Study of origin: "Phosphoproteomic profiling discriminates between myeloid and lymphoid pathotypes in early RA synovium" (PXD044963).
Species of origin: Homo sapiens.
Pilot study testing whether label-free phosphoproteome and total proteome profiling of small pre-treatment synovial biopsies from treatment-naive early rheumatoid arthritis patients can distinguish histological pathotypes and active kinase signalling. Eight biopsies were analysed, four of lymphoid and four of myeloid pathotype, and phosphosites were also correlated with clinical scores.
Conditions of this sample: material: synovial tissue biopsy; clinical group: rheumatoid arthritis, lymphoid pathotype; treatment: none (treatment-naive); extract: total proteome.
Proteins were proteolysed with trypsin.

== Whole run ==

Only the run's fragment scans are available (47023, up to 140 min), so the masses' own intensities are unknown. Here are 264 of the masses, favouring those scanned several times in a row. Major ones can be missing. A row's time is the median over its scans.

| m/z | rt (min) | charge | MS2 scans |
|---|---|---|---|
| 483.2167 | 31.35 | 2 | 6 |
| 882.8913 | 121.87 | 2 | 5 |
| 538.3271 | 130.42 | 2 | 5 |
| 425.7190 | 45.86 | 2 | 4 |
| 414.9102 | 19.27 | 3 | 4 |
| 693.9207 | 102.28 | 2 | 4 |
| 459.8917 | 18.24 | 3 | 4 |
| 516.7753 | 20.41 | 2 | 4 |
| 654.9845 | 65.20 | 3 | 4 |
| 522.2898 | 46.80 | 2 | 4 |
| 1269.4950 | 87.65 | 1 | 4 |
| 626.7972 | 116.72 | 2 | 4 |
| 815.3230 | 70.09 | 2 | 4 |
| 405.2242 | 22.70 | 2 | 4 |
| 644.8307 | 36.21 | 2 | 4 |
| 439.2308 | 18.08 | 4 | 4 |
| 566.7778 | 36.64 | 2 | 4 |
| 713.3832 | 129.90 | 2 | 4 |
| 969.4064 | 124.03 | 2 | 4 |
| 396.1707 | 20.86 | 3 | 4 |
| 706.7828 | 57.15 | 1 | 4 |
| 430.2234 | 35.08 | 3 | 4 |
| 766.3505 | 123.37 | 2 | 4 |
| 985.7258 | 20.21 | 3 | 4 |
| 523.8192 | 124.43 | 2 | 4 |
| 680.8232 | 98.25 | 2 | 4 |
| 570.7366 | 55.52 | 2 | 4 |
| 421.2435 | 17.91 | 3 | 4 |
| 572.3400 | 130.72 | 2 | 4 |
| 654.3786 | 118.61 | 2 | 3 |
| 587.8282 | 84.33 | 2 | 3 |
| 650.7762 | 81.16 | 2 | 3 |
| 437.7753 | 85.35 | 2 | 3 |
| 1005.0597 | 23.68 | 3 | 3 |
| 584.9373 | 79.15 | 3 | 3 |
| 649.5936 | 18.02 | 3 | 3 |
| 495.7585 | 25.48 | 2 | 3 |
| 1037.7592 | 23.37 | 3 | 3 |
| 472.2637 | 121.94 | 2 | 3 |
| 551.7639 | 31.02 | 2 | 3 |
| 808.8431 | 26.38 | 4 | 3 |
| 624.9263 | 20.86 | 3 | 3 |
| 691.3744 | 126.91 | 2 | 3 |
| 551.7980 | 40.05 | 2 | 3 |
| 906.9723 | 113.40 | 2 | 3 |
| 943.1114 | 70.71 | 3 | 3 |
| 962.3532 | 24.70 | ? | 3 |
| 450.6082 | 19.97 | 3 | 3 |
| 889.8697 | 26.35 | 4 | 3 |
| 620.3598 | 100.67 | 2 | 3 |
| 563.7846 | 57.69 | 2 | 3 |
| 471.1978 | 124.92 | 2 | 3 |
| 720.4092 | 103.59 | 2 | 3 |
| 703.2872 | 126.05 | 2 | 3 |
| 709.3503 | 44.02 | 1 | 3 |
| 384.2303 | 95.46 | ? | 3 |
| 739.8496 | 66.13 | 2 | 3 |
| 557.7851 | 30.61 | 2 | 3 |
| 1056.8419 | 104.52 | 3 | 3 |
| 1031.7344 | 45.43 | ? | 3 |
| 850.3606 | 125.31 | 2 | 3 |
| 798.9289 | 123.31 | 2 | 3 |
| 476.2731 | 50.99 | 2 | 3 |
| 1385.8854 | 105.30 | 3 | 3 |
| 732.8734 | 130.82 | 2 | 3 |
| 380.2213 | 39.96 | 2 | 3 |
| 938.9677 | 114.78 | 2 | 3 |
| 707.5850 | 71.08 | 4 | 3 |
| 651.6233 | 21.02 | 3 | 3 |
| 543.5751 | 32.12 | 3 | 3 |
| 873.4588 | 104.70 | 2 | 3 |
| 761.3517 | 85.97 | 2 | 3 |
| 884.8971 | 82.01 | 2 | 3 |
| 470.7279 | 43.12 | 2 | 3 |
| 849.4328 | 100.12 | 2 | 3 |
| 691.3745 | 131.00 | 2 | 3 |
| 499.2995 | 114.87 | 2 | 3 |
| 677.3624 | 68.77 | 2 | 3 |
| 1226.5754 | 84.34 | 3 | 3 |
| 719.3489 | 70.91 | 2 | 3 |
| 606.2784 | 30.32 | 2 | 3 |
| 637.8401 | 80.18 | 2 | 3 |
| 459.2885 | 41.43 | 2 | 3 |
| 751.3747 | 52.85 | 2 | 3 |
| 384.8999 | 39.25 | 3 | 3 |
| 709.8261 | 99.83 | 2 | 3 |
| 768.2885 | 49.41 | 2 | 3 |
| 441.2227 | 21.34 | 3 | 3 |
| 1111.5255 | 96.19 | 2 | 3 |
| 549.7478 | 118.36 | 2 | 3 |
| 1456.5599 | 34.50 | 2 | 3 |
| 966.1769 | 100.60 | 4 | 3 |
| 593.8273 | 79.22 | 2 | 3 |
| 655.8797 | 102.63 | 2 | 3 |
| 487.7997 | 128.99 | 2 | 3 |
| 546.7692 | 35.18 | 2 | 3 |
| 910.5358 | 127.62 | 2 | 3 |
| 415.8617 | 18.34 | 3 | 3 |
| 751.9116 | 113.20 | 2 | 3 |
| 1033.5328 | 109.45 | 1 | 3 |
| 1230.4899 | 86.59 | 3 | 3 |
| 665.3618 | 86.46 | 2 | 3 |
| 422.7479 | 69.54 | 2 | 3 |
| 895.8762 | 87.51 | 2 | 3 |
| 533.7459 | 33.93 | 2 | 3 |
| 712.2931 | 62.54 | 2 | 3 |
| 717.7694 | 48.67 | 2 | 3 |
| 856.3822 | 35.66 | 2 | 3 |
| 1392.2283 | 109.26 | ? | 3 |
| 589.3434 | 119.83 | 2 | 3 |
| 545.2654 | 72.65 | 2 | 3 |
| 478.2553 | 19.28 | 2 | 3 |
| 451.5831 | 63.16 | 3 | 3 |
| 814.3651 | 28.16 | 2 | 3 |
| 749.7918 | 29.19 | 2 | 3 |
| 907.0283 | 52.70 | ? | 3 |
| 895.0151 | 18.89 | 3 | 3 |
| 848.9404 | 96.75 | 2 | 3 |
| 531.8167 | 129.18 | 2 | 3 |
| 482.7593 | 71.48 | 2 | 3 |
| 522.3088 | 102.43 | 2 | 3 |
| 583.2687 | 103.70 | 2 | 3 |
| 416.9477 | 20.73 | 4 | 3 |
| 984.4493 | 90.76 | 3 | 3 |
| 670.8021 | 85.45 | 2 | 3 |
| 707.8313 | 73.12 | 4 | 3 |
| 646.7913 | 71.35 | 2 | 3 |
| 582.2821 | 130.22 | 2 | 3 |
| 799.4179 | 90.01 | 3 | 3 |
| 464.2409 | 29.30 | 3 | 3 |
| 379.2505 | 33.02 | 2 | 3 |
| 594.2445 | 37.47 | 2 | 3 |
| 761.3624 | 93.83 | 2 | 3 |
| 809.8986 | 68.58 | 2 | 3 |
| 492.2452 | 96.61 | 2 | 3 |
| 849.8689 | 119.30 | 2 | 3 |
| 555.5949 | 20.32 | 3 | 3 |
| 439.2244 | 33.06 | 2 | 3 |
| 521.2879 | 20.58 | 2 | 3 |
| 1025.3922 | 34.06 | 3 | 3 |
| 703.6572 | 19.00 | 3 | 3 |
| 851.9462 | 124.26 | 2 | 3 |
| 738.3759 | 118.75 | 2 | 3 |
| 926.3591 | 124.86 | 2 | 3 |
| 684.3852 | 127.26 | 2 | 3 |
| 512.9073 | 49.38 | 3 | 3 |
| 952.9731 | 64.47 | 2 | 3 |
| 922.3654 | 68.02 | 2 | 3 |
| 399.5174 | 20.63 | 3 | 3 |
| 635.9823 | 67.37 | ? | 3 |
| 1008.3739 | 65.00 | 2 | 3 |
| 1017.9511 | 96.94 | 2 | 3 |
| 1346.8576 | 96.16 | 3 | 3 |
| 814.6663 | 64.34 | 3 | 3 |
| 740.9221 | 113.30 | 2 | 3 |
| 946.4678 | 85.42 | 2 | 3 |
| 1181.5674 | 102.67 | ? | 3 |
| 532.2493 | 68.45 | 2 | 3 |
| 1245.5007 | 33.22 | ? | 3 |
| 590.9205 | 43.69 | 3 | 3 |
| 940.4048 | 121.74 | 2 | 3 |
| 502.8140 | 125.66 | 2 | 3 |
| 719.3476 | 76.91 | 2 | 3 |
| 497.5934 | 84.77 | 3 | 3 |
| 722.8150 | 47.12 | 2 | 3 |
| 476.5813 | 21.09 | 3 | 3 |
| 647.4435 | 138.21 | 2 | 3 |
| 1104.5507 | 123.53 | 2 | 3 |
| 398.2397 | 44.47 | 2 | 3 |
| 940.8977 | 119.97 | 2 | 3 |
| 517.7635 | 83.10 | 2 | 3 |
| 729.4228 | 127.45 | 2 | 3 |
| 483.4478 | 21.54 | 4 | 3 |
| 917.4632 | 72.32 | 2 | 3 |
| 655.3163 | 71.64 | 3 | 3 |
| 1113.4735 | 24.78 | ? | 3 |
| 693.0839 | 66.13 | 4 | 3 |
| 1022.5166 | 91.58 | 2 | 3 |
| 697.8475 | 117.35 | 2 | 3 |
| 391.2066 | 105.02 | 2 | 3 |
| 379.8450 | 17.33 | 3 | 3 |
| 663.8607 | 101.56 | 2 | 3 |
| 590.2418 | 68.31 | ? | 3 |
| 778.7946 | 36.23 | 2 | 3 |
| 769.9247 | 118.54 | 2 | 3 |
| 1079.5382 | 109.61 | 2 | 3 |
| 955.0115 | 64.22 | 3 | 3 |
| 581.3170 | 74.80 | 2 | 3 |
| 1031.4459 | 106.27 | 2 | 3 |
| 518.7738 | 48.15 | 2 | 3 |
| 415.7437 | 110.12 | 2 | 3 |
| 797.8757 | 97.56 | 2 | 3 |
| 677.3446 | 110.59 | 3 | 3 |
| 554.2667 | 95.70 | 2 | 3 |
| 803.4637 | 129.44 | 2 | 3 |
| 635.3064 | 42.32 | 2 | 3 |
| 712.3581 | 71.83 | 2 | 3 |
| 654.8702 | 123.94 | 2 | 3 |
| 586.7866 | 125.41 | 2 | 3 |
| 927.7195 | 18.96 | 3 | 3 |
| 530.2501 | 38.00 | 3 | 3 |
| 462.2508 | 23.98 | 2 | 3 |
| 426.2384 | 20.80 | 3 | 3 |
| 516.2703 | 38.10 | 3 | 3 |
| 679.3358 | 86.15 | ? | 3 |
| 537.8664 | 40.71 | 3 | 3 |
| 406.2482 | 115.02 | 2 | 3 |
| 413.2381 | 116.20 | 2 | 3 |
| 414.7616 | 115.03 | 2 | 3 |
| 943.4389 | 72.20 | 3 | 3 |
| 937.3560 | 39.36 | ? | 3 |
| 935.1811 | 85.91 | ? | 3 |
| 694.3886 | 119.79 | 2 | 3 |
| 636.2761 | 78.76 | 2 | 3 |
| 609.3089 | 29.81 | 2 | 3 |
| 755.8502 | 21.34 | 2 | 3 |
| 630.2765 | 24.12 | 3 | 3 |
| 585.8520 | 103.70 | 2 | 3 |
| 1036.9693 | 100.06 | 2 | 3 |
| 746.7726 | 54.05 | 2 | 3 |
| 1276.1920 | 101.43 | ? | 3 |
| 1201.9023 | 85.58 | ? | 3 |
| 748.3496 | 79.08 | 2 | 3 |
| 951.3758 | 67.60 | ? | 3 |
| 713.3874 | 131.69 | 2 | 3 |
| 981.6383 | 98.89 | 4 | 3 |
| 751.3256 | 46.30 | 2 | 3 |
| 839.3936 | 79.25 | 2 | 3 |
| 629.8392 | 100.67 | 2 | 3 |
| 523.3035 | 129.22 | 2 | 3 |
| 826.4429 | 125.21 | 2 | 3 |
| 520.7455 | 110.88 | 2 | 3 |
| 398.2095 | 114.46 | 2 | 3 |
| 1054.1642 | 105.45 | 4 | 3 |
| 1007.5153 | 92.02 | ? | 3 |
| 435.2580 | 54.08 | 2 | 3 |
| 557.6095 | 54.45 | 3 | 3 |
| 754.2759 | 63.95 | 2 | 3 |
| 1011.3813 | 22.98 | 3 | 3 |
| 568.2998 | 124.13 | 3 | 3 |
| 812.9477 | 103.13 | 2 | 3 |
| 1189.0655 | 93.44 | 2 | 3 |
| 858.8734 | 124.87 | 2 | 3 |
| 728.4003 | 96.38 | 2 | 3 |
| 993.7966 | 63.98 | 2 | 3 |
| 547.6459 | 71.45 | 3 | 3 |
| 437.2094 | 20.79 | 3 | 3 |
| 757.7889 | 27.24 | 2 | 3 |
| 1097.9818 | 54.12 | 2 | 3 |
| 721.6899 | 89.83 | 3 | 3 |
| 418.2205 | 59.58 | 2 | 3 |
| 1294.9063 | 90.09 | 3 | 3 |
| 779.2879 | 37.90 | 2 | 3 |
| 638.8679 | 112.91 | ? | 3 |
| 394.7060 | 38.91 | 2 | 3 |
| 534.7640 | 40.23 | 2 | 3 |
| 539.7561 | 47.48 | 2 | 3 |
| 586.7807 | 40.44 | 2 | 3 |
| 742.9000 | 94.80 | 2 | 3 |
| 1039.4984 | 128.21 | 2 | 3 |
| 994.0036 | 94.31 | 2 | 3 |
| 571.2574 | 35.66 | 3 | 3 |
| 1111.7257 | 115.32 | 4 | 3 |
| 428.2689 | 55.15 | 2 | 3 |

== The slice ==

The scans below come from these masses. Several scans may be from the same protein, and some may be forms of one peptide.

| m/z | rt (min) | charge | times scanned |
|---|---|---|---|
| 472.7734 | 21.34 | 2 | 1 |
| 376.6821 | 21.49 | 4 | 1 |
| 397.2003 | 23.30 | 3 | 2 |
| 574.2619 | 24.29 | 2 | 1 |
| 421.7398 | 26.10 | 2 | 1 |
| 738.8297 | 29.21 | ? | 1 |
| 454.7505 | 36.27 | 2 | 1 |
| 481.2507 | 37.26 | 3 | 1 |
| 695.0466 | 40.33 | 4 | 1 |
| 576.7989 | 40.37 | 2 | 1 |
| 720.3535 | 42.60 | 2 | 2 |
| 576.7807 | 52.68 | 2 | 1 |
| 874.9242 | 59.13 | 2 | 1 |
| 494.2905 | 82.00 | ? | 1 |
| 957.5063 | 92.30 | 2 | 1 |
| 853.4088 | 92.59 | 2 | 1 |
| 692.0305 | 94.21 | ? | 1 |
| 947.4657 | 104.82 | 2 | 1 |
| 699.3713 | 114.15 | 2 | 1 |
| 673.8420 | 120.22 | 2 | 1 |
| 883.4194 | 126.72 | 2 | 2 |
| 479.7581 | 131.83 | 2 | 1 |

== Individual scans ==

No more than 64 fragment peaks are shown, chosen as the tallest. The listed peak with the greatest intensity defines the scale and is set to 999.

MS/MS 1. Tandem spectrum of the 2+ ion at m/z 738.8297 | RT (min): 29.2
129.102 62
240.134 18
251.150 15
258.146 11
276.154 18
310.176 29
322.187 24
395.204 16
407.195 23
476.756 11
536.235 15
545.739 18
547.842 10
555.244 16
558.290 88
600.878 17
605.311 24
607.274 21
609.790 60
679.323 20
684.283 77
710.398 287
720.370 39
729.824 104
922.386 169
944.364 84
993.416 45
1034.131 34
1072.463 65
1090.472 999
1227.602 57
Possible identities:
1) EEKPAGEEAEMEK (0.99)
Peak identities: 129.102: y1-H2O; 258.146: y2-H2O; 276.154: y2; 407.195: y3; 536.235: y4; 545.739: y10²⁺; 607.274: y5; 609.790: y11²⁺; 729.824: parent-H2O²⁺; 922.386: y8; 993.416: y9; 1072.463: y10-H2O; 1090.472: y10

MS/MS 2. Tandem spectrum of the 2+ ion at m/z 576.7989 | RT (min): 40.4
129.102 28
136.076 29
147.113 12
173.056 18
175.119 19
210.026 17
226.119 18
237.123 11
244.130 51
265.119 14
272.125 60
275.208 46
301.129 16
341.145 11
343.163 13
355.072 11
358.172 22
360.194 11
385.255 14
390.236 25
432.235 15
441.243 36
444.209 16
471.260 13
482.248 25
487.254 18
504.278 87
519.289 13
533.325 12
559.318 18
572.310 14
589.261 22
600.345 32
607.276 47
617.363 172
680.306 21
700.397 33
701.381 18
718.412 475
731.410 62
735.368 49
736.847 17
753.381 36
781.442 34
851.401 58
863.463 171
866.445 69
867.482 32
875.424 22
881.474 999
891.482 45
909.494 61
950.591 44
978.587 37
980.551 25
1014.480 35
Possible identities:
1) DGVYTLNDKK (0.99)
Peak identities: 129.102: y1-H2O; 136.076: Imm-Y; 147.113: y1; 173.056: b2; 237.123: internal YT-CO; 244.130: a3; 265.119: internal YT; 272.125: b3; 275.208: y2; 343.163: internal LND; 358.172: internal NDK; 390.236: y3; 432.235: y7-H2O²⁺; 441.243: y7²⁺; 444.209: internal TLND; 471.260: internal LNDK; 487.254: y4-NH3; 504.278: y4; 519.289: y9²⁺; 617.363: y5; 700.397: y6-H2O; 701.381: y6-NH3; 718.412: y6; 863.463: y7-H2O; 881.474: y7; 980.551: y8

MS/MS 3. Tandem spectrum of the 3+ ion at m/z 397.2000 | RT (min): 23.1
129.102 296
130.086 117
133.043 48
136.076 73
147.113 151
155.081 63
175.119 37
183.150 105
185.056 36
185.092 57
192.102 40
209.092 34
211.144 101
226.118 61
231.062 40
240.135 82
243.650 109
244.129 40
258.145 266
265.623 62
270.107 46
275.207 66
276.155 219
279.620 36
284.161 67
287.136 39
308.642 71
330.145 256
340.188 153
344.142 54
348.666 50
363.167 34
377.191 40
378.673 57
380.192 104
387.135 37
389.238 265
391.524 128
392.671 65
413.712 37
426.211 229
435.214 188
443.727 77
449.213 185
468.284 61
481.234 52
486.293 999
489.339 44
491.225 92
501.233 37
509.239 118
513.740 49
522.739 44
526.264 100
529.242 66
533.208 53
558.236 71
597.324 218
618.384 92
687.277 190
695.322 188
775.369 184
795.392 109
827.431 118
Possible identities:
1) (carb)-KDKC(cam)EPLEK (0.90)
Peak identities: 129.102: y1-H2O; 130.086: y1-NH3; 133.043: Imm-C(cam); 147.113: y1; 183.150: internal PL-CO; 211.144: internal PL; 243.650: y4²⁺; 244.129: internal DK; 258.145: y2-H2O; 270.107: b2-NH3; 276.155: y2; 279.620: b4-NH3²⁺; 287.136: b2; 340.188: internal EPL; 344.142: b5-NH3²⁺; 387.135: internal C(cam)EP; 389.238: y3; 391.524: parent-NH3³⁺; 392.671: b6-NH3²⁺; 449.213: b7-NH3²⁺; 468.284: y4-H2O; 486.293: y4; 501.233: y8-NH3²⁺; 558.236: b4-NH3; 597.324: y5-H2O; 687.277: b5-NH3; 775.369: y6

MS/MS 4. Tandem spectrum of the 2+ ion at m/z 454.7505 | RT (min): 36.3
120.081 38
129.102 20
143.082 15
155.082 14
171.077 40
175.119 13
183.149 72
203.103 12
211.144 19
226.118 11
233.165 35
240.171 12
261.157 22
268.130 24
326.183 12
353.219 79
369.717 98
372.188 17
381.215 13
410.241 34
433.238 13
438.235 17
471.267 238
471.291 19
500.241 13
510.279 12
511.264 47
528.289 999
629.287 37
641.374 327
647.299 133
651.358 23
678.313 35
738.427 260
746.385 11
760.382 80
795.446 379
Possible identities: no confident match

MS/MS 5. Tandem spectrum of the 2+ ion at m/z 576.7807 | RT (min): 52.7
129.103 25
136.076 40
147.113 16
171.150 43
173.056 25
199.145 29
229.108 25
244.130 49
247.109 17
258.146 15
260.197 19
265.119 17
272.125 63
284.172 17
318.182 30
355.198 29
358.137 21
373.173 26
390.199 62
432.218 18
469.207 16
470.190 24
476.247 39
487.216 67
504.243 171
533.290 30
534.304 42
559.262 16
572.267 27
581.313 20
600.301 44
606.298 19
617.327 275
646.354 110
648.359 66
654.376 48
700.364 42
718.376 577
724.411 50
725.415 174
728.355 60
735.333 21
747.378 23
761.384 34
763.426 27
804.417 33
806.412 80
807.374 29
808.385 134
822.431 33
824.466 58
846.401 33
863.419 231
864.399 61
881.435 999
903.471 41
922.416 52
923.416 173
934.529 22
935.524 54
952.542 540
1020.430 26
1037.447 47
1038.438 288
Possible identities:
1) DGVYTLNNEK (0.99)
Peak identities: 129.103: y1-H2O; 136.076: Imm-Y; 147.113: y1; 173.056: b2; 244.130: a3; 247.109: internal YT-H2O; 258.146: y2-H2O; 265.119: internal YT; 272.125: b3; 358.137: internal NNE; 373.173: y3-NH3; 390.199: y3; 432.218: y7-H2O²⁺; 487.216: y4-NH3; 504.243: y4; 600.301: y5-NH3; 617.327: y5; 700.364: y6-H2O; 718.376: y6; 863.419: y7-H2O; 881.435: y7

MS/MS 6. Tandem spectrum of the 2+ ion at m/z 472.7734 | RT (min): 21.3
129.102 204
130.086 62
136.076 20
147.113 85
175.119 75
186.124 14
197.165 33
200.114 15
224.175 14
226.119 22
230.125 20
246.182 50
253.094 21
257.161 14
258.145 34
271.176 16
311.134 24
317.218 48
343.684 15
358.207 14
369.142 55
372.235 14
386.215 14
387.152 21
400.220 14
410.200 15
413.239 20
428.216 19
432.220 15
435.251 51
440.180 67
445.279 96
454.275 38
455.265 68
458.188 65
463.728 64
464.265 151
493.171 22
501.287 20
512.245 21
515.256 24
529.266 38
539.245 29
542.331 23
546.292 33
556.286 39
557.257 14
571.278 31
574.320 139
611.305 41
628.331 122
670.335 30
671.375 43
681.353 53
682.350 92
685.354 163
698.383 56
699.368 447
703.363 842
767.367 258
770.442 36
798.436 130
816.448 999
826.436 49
Possible identities:
1) KLEEGAAVK (0.99)
Peak identities: 129.102: y1-H2O; 130.086: y1-NH3; 147.113: y1; 224.175: b2-H2O; 246.182: y2; 317.218: y3; 387.152: internal EEGA; 445.279: y5; 464.265: parent-NH3²⁺; 574.320: y6; 611.305: b6-NH3; 628.331: b6; 671.375: a7; 681.353: b7-H2O; 685.354: y7-H2O; 699.368: b7; 703.363: y7; 770.442: a8; 798.436: b8; 816.448: y8

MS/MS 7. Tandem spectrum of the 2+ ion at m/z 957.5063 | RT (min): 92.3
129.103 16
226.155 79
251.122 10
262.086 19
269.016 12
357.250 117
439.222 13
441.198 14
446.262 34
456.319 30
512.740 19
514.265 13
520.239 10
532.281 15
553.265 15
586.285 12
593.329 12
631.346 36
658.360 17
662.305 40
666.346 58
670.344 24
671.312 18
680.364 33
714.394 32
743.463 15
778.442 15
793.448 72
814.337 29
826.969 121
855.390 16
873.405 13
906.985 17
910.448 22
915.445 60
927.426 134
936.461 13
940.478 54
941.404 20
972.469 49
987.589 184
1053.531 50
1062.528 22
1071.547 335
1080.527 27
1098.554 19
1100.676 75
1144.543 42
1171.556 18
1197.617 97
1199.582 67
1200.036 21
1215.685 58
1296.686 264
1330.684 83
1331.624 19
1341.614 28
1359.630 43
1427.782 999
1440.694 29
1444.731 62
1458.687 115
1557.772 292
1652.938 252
Possible identities:
1) TC(cam)PKPDDLPFSTVVPLK (0.99)
Peak identities: 129.103: y1-H2O; 226.155: internal PK; 262.086: b2; 357.250: y3; 441.198: internal PDDL; 456.319: y4; 512.740: b9²⁺; 532.281: internal PFSTV; 553.265: internal PKPDD; 631.346: internal PFSTVV; 666.346: internal PKPDDL; 671.312: b12-H2O²⁺; 714.394: y13²⁺; 743.463: y7; 778.442: y14²⁺; 814.337: b7; 826.969: y15²⁺; 906.985: y16²⁺; 927.426: b8; 987.589: y9; 1100.676: y10; 1171.556: b10; 1331.624: a12; 1341.614: b12-H2O; 1359.630: b12; 1427.782: y13; 1440.694: b13-H2O; 1458.687: b13; 1557.772: b14; 1652.938: y15

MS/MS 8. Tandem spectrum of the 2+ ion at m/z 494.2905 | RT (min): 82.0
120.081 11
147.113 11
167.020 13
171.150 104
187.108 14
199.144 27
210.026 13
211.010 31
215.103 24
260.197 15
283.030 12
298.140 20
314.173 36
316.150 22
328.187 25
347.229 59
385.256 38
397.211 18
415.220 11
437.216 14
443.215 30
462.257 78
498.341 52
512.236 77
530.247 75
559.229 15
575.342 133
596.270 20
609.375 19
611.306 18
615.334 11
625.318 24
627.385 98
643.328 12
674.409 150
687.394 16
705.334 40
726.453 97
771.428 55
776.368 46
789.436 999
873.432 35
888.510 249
Possible identities:
1) VVDVLDSIK (0.99)
Peak identities: 147.113: y1; 171.150: a2; 187.108: internal VD-CO; 199.144: b2; 215.103: internal VD; 260.197: y2; 298.140: internal LDS-H2O; 314.173: b3; 316.150: internal LDS; 328.187: internal DVL; 347.229: y3; 415.220: internal VLDS; 443.215: internal DVLD; 462.257: y4; 575.342: y5; 674.409: y6; 771.428: y7-H2O; 789.436: y7; 888.510: y8

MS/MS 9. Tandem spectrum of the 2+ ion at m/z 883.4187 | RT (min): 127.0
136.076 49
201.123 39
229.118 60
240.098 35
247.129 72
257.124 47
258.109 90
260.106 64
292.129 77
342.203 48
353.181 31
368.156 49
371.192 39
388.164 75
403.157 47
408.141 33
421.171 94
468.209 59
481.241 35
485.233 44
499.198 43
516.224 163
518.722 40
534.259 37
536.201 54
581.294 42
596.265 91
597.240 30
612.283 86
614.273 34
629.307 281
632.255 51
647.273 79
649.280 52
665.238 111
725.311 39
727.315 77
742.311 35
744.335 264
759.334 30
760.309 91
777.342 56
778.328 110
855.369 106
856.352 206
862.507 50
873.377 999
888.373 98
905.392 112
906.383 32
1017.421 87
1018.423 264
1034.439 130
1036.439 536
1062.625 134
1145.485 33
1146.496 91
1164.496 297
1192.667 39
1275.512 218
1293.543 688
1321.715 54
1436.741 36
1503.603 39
Possible identities:
1) MQQQLDEYQELLDI (0.95)
2) QMQQLDEYQELLDI (0.05)
The order of two neighbouring residues is in doubt.
Peak identities, taking the likeliest candidate: 136.076: Imm-Y; 229.118: y2-H2O; 240.098: internal QE-H2O; 247.129: y2; 257.124: internal QQ; 258.109: internal QE; 260.106: b2; 292.129: internal YQ; 342.203: y3-H2O; 353.181: internal QEL-H2O; 371.192: internal QEL; 388.164: b3; 408.141: internal DEY; 421.171: internal EYQ; 485.233: internal QQLD; 499.198: b4-NH3; 516.224: b4; 534.259: internal YQEL; 536.201: internal DEYQ; 612.283: b5-NH3; 629.307: b5; 727.315: b6-NH3; 744.335: b6; 855.369: b7-H2O; 856.352: b7-NH3; 873.377: b7; 1018.423: b8-H2O; 1036.439: b8; 1146.496: b9-H2O; 1164.496: b9; 1293.543: b10

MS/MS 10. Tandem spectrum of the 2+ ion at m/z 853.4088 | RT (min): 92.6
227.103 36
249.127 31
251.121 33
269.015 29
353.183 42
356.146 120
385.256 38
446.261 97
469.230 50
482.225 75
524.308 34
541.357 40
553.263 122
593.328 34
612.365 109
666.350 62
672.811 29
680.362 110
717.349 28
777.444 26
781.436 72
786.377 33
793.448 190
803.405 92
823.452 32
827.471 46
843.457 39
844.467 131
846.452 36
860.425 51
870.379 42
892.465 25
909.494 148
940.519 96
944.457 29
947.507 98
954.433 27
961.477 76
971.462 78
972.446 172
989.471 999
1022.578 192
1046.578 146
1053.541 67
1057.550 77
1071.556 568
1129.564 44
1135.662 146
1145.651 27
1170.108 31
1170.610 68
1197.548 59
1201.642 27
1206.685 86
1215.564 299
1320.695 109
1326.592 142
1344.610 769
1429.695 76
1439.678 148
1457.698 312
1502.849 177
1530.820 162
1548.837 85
Possible identities:
1) KLNFNGEGEPEELMV (0.90)
Peak identities: 227.103: internal EP; 249.127: y2; 356.146: internal EPE; 469.230: internal PEEL; 672.811: b12²⁺; 717.349: y6; 786.377: b7-NH3; 803.405: b7; 860.425: b8; 961.477: a9; 971.462: b9-H2O; 972.446: b9-NH3; 989.471: b9; 1197.548: b11-H2O; 1215.564: b11; 1326.592: b12-H2O; 1344.610: b12; 1429.695: a13; 1439.678: b13-H2O; 1457.698: b13

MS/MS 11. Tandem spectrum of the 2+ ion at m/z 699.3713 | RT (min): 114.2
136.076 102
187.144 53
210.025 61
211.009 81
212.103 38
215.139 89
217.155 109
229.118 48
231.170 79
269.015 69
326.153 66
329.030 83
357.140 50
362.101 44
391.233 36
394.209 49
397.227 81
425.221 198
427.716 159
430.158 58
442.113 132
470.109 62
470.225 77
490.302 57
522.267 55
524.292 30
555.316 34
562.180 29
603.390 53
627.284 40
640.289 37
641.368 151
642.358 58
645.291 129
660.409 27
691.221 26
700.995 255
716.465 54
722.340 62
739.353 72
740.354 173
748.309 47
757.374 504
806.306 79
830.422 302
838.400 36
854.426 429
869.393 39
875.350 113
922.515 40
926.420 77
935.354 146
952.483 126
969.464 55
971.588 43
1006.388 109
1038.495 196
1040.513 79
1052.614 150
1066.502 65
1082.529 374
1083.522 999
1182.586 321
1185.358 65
Possible identities:
1) TLINAEDPPMVVV (0.99)
Peak identities: 187.144: a2; 215.139: b2; 217.155: y2; 326.153: internal PPM; 425.221: internal PPMV; 430.158: internal NAED; 524.292: internal PPMVV; 641.368: y6; 740.354: b7-NH3; 757.374: b7; 854.426: b8; 1082.529: b10

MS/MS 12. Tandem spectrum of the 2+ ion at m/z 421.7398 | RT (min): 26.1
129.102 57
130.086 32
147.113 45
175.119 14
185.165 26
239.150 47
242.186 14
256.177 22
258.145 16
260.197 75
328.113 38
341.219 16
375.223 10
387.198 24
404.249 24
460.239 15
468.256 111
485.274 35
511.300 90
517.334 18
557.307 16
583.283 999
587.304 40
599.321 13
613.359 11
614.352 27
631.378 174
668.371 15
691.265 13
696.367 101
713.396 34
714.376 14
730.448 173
Possible identities:
1) VRPDDLK (0.85)
Peak identities: 129.102: y1-H2O; 130.086: y1-NH3; 147.113: y1; 239.150: b2-NH3; 242.186: y2-H2O; 256.177: b2; 260.197: y2; 328.113: internal PDD; 375.223: y3; 468.256: b4; 583.283: b5; 587.304: y5; 668.371: a6; 696.367: b6

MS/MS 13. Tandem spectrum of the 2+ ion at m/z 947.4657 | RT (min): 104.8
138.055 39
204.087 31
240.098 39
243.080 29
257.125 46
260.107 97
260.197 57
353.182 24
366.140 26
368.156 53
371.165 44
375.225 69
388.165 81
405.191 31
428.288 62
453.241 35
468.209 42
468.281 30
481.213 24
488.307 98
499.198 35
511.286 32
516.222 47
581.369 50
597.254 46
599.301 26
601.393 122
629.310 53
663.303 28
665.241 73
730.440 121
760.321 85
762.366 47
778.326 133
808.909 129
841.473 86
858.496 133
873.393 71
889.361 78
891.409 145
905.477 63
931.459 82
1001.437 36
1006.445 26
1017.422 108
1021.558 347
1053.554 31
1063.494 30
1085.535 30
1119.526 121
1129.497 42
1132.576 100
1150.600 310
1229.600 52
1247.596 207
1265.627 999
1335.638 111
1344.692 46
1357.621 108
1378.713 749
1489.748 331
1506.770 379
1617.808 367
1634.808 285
Relative to scan 9, this peptide measures about 128.09 Da heavier. Recurring here: scan 9's b2, b3, b4 and b5. Shifted by that mass: scan 9's y2 to 375.225 (y3 here).
Possible identities:
1) MQQQLDEYQELLDIK (0.99)
Peak identities: 243.080: b2-NH3; 257.125: internal QQ; 260.107: b2; 260.197: y2; 375.225: y3; 388.165: b3; 488.307: y4; 499.198: b4-NH3; 511.286: y8²⁺; 516.222: b4; 601.393: y5; 629.310: b5; 730.440: y6; 808.909: y13-H2O²⁺; 841.473: y7-NH3; 858.496: y7; 1021.558: y8; 1150.600: y9; 1265.627: y10; 1378.713: y11; 1489.748: y12-NH3; 1506.770: y12; 1617.808: y13-NH3

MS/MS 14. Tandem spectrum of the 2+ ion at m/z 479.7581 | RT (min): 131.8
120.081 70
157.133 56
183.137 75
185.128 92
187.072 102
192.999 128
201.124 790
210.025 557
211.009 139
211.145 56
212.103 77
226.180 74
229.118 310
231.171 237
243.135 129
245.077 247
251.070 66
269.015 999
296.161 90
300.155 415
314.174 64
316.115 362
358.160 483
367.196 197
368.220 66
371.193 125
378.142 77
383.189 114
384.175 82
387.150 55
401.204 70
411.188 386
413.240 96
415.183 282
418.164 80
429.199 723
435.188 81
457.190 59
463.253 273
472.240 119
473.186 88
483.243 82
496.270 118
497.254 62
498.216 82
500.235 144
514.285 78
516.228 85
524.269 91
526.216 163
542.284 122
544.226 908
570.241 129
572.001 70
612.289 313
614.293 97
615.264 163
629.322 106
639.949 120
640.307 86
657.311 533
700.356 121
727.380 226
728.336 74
Possible identities:
1) DLADELALV (0.99)
Peak identities: 201.124: a2; 229.118: b2; 231.171: y2; 296.161: internal ELA-H2O; 300.155: b3; 314.174: internal ELA; 316.115: internal ADE; 358.160: internal DEL; 415.183: b4; 429.199: internal LADE; 516.228: a5; 526.216: b5-H2O; 544.226: b5; 657.311: b6

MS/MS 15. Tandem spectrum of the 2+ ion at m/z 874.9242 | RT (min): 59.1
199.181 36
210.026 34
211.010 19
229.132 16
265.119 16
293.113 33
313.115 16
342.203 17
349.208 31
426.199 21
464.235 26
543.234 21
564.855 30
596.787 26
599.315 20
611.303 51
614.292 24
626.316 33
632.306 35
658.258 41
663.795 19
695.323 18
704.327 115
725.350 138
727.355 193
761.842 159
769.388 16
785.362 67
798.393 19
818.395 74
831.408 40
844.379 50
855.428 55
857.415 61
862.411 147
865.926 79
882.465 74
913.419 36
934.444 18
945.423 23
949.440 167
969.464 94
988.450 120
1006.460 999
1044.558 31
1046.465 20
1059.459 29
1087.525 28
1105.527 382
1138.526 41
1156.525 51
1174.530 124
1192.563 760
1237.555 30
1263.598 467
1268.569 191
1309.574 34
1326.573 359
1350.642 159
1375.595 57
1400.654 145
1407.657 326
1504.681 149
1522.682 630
Possible identities:
1) LLDGSASVGSHNFDTTK (0.99)
Peak identities: 199.181: a2; 342.203: b3; 349.208: y3; 464.235: y4; 596.787: y11²⁺; 611.303: y5; 626.316: b7-H2O; 632.306: y12²⁺; 695.323: y14-H2O²⁺; 704.327: y14²⁺; 725.350: y6; 761.842: y15²⁺; 818.395: y16²⁺; 862.411: y7; 865.926: parent-H2O²⁺; 949.440: y8; 988.450: y9-H2O; 1006.460: y9; 1087.525: y10-H2O; 1105.527: y10; 1192.563: y11; 1263.598: y12; 1350.642: y13; 1400.654: b14; 1407.657: y14; 1504.681: y15-H2O; 1522.682: y15

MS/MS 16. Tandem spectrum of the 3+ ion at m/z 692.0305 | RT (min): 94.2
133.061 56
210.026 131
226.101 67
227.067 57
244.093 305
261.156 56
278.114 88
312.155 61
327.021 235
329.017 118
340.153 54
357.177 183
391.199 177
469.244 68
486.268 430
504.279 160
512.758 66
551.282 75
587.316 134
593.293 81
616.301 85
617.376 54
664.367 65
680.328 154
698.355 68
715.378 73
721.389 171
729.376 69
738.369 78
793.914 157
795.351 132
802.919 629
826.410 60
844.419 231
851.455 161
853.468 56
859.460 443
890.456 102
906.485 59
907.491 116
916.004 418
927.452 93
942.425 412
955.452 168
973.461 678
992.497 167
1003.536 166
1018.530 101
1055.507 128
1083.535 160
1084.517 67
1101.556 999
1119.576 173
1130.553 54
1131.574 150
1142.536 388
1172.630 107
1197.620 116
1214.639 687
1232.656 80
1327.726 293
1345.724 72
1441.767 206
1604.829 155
Possible identities:
1) DQLIYNLLKEEQTPQNK (0.99)
Peak identities: 227.067: b2-NH3; 244.093: b2; 261.156: y2; 278.114: internal YN; 340.153: b3-NH3; 357.177: b3; 391.199: internal IYN; 469.244: y4-NH3; 486.268: y4; 504.279: internal LIYN; 551.282: y9²⁺; 587.316: y5; 616.301: b5-NH3; 664.367: y11²⁺; 698.355: y6-NH3; 715.378: y6; 721.389: y12²⁺; 793.914: y13-H2O²⁺; 802.919: y13²⁺; 826.410: y7-H2O; 844.419: y7; 859.460: y14²⁺; 907.491: y15-NH3²⁺; 916.004: y15²⁺; 955.452: y8-H2O; 973.461: y8; 1101.556: y9; 1197.620: y10-NH3; 1214.639: y10; 1327.726: y11; 1441.767: y12; 1604.829: y13

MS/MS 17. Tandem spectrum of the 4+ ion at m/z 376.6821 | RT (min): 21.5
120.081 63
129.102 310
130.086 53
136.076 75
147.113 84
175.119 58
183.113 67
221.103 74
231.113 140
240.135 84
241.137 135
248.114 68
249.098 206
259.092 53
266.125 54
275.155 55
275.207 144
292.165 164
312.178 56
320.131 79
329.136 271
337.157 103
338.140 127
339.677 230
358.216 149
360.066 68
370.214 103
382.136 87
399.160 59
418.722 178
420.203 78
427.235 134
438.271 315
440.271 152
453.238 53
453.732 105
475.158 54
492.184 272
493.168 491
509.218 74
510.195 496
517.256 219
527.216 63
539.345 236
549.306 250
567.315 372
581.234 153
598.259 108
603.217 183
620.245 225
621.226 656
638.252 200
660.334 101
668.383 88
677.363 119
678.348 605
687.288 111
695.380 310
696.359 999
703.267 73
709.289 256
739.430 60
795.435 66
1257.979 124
Possible identities:
1) AQHEDQVEQ(deam)YKK (0.99)
Peak identities: 129.102: y1-H2O; 130.086: y1-NH3; 136.076: Imm-Y; 147.113: y1; 275.207: y2; 320.131: b3-NH3; 337.157: b3; 339.677: y5-H2O²⁺; 382.136: internal HED; 438.271: y3; 453.238: y7-H2O²⁺; 453.732: y7-NH3²⁺; 510.195: internal QHED; 549.306: y4-H2O; 567.315: y4; 581.234: b5; 678.348: y5-H2O; 696.359: y5; 709.289: b6; 795.435: y6

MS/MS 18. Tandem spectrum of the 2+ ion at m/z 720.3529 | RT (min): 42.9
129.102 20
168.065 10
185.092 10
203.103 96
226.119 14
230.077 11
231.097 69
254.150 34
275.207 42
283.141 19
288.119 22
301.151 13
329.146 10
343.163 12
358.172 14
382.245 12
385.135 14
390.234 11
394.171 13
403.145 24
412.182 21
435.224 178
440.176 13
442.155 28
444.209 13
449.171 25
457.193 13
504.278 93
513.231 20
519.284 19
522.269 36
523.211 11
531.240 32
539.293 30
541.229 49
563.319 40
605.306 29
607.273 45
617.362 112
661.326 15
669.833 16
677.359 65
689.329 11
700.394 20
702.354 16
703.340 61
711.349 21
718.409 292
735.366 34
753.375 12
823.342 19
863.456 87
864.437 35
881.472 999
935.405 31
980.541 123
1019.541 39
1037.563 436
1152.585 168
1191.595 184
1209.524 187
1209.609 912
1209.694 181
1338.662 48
Compared with scan 2, the neutral mass is about 287.11 Da heavier. The peaks in common include that scan's y2, y3, y4, y5, y6, y7, y8 and y9²⁺.
Possible identities:
1) TEGDGVYTLNDKK (0.99)
Peak identities: 129.102: y1-H2O; 203.103: a2; 230.077: internal ND; 231.097: b2; 275.207: y2; 288.119: b3; 329.146: internal GDGV; 343.163: internal LND; 358.172: internal NDK; 385.135: b4-H2O; 390.234: y3; 403.145: b4; 442.155: b5-H2O; 444.209: internal TLND; 504.278: y4; 519.284: y9²⁺; 541.229: b6-H2O; 605.306: y11²⁺; 617.362: y5; 669.833: y12²⁺; 700.394: y6-H2O; 711.349: parent-H2O²⁺; 718.409: y6; 823.342: b8; 863.456: y7-H2O; 864.437: y7-NH3; 881.472: y7; 980.541: y8; 1037.563: y9; 1152.585: y10; 1191.595: y11-H2O; 1209.609: y11; 1338.662: y12

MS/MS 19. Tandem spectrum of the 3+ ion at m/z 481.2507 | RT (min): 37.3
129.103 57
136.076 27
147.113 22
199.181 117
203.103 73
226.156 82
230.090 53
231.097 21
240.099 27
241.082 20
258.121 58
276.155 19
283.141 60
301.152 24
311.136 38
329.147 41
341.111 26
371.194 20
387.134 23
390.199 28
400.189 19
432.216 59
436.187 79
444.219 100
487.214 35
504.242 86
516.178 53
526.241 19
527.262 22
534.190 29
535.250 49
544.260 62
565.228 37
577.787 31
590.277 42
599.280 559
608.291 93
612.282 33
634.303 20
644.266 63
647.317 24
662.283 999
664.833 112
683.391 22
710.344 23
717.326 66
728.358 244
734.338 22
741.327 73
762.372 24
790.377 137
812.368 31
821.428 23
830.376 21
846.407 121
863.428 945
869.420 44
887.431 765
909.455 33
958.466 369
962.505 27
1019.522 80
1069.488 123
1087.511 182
Possible identities:
1) LIQEAPKPEC(cam)EK (0.99)
Peak identities: 129.103: y1-H2O; 147.113: y1; 199.181: a2; 226.156: internal PK; 276.155: y2; 311.136: internal QEA-H2O; 329.147: internal QEA; 371.194: internal IQE; 387.134: internal PEC(cam); 436.187: y3; 444.219: y7²⁺; 516.178: internal PEC(cam)E; 535.250: y9-H2O²⁺; 544.260: y9²⁺; 565.228: y4; 599.280: y10-H2O²⁺; 608.291: y10²⁺; 612.282: internal PKPEC(cam); 644.266: y5-H2O; 662.283: y5; 664.833: y11²⁺; 741.327: internal PKPEC(cam)E; 790.377: y6; 869.420: y7-H2O; 887.431: y7; 958.466: y8; 1087.511: y9

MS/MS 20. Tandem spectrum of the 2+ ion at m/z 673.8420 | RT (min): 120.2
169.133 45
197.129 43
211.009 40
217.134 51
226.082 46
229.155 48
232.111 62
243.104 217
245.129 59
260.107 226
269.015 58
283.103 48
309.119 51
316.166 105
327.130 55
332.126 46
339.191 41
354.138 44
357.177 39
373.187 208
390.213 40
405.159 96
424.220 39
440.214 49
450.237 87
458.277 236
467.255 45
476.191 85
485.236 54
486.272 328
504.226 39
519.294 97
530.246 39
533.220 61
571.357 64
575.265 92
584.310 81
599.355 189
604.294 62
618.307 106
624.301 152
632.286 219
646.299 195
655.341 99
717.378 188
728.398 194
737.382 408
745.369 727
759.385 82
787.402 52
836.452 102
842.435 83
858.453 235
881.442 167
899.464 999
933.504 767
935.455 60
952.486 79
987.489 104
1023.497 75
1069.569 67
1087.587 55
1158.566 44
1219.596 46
Possible identities:
1) VC(cam)PFAGILENGAV (0.99)
Peak identities: 232.111: a2; 260.107: b2; 316.166: internal PFA; 357.177: internal LEN; 373.187: internal PFAG; 405.159: internal C(cam)PF; 486.272: internal PFAGI; 504.226: b4; 575.265: b5; 599.355: internal PFAGIL; 604.294: a6; 632.286: b6; 717.378: a7; 745.369: b7; 858.453: b8; 987.489: b9; 1069.569: y11-H2O; 1087.587: y11; 1158.566: b11

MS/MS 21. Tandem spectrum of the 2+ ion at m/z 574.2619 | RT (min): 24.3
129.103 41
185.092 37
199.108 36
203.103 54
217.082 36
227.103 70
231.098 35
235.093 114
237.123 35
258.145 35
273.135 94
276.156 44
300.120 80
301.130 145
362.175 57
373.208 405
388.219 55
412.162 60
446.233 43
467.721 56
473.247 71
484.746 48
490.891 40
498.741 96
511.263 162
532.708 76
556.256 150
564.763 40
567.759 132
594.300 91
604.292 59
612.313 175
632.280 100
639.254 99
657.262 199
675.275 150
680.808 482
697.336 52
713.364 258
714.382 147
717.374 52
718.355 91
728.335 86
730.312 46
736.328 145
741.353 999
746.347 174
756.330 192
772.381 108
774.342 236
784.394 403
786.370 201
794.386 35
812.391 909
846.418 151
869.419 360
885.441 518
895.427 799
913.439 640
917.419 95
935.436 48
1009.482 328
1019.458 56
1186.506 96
Possible identities:
1) RGPAETEATTD (0.98)
Peak identities: 217.082: y2-H2O; 235.093: y2; 362.175: b7-H2O²⁺; 498.741: b10-H2O²⁺; 511.263: b5; 594.300: b6-H2O; 612.313: b6; 713.364: a7; 741.353: b7; 784.394: a8; 794.386: b8-H2O; 812.391: b8; 885.441: a9; 895.427: b9-H2O; 913.439: b9

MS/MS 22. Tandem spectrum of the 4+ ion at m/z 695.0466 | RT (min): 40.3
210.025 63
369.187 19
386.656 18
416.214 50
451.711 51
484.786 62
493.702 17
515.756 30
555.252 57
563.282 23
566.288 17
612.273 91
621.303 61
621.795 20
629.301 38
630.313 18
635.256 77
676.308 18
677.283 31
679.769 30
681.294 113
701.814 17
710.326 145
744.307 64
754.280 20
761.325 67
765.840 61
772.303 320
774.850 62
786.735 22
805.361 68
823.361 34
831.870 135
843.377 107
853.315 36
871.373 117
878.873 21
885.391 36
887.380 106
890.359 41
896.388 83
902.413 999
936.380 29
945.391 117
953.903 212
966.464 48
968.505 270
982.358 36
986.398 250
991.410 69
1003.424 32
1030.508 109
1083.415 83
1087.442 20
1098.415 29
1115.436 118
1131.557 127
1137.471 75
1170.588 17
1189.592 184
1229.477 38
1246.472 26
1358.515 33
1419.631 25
Possible identities:
1) RPDGEGC(cam)VDENEC(cam)QTKPGIC(cam)ENGR (0.99)
Peak identities: 369.187: b3; 386.656: b7²⁺; 451.711: y8²⁺; 493.702: b9²⁺; 515.756: y9²⁺; 555.252: b5; 612.273: b6; 621.303: y11-H2O²⁺; 621.795: y11-NH3²⁺; 630.313: y11²⁺; 635.256: y5; 677.283: b18³⁺; 679.769: b12²⁺; 701.814: y12-NH3²⁺; 710.326: y12²⁺; 744.307: a7; 765.840: y13-H2O²⁺; 772.303: b7; 774.850: y13²⁺; 805.361: y7; 823.361: y14-NH3²⁺; 831.870: y14²⁺; 843.377: a8; 871.373: b8; 885.391: y8-NH3; 887.380: y15-H2O²⁺; 896.388: y15²⁺; 902.413: y8; 945.391: y16-NH3²⁺; 953.903: y16²⁺; 986.398: b9; 1030.508: y9; 1087.442: a10; 1098.415: b10-NH3; 1115.436: b10; 1131.557: y10; 1229.477: b11; 1358.515: b12

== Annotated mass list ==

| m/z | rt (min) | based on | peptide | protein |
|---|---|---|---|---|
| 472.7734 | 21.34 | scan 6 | KLEEGAAVK | RCSD1 |
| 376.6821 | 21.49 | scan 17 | AQHEDQVEQ(deam)YKK | LMNA |
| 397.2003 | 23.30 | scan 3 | (carb)-KDKC(cam)EPLEK | ORM2 (or a close relative) |
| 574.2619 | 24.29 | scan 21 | RGPAETEATTD | TWF1 |
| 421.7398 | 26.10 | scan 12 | VRPDDLK | NCF1C (or a close relative) |
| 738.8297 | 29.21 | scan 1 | EEKPAGEEAEMEK | RCSD1 |
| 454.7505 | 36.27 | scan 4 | no label | - |
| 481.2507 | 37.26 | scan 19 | LIQEAPKPEC(cam)EK | C4BPB |
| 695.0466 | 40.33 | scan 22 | RPDGEGC(cam)VDENEC(cam)QTKPGIC(cam)ENGR | FBN1 |
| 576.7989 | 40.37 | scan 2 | DGVYTLNDKK | HP (or a close relative) |
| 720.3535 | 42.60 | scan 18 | TEGDGVYTLNDKK | HP (or a close relative) |
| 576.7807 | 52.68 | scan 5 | DGVYTLNNEK | HP |
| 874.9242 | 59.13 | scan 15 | LLDGSASVGSHNFDTTK | COL6A1 |
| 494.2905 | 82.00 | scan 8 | VVDVLDSIK | CA2 |
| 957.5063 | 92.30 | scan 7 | TC(cam)PKPDDLPFSTVVPLK | APOH |
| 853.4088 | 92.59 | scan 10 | KLNFNGEGEPEELMV | CA2 |
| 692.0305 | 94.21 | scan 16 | DQLIYNLLKEEQTPQNK | LDHA |
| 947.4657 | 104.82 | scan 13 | MQQQLDEYQELLDIK | LMNA |
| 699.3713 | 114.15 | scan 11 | TLINAEDPPMVVV | IQGAP1 |
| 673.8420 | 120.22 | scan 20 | VC(cam)PFAGILENGAV | APOH |
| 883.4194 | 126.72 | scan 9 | MQQQLDEYQELLDI | LMNA |
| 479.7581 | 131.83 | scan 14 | DLADELALV | LDHA (or a close relative) |

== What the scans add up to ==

- Scans 1 and 6: 2 peptides of CapZ-interacting protein (RCSD1, Q6JBY9). These scans cover residues 301-313 and 338-346 of its 416 residues.
- Scans 2, 5 and 18: 3 peptides of Haptoglobin (HP, P00738). These scans cover residues 60-72 and 122-131 of its 406 residues. 2 of the peptides could also come from a close relative.
- Scans 7 and 20: 2 peptides of Beta-2-glycoprotein 1 (APOH, P02749). These scans cover residues 22-38 and 83-95 of its 345 residues.
- Scans 8 and 10: 2 peptides of Carbonic anhydrase 2 (CA2, P00918). These scans cover residues 159-167 and 227-241 of its 260 residues.
- Scans 9, 13 and 17: 3 peptides of Prelamin-A/C (LMNA, P02545). These scans cover residues 250-261 and 352-366 of its 664 residues.
- Scans 14 and 16: 2 peptides of L-lactate dehydrogenase A chain (LDHA, P00338). These scans cover residues 6-22 and 43-51 of its 332 residues. 1 of the peptides could also come from a close relative.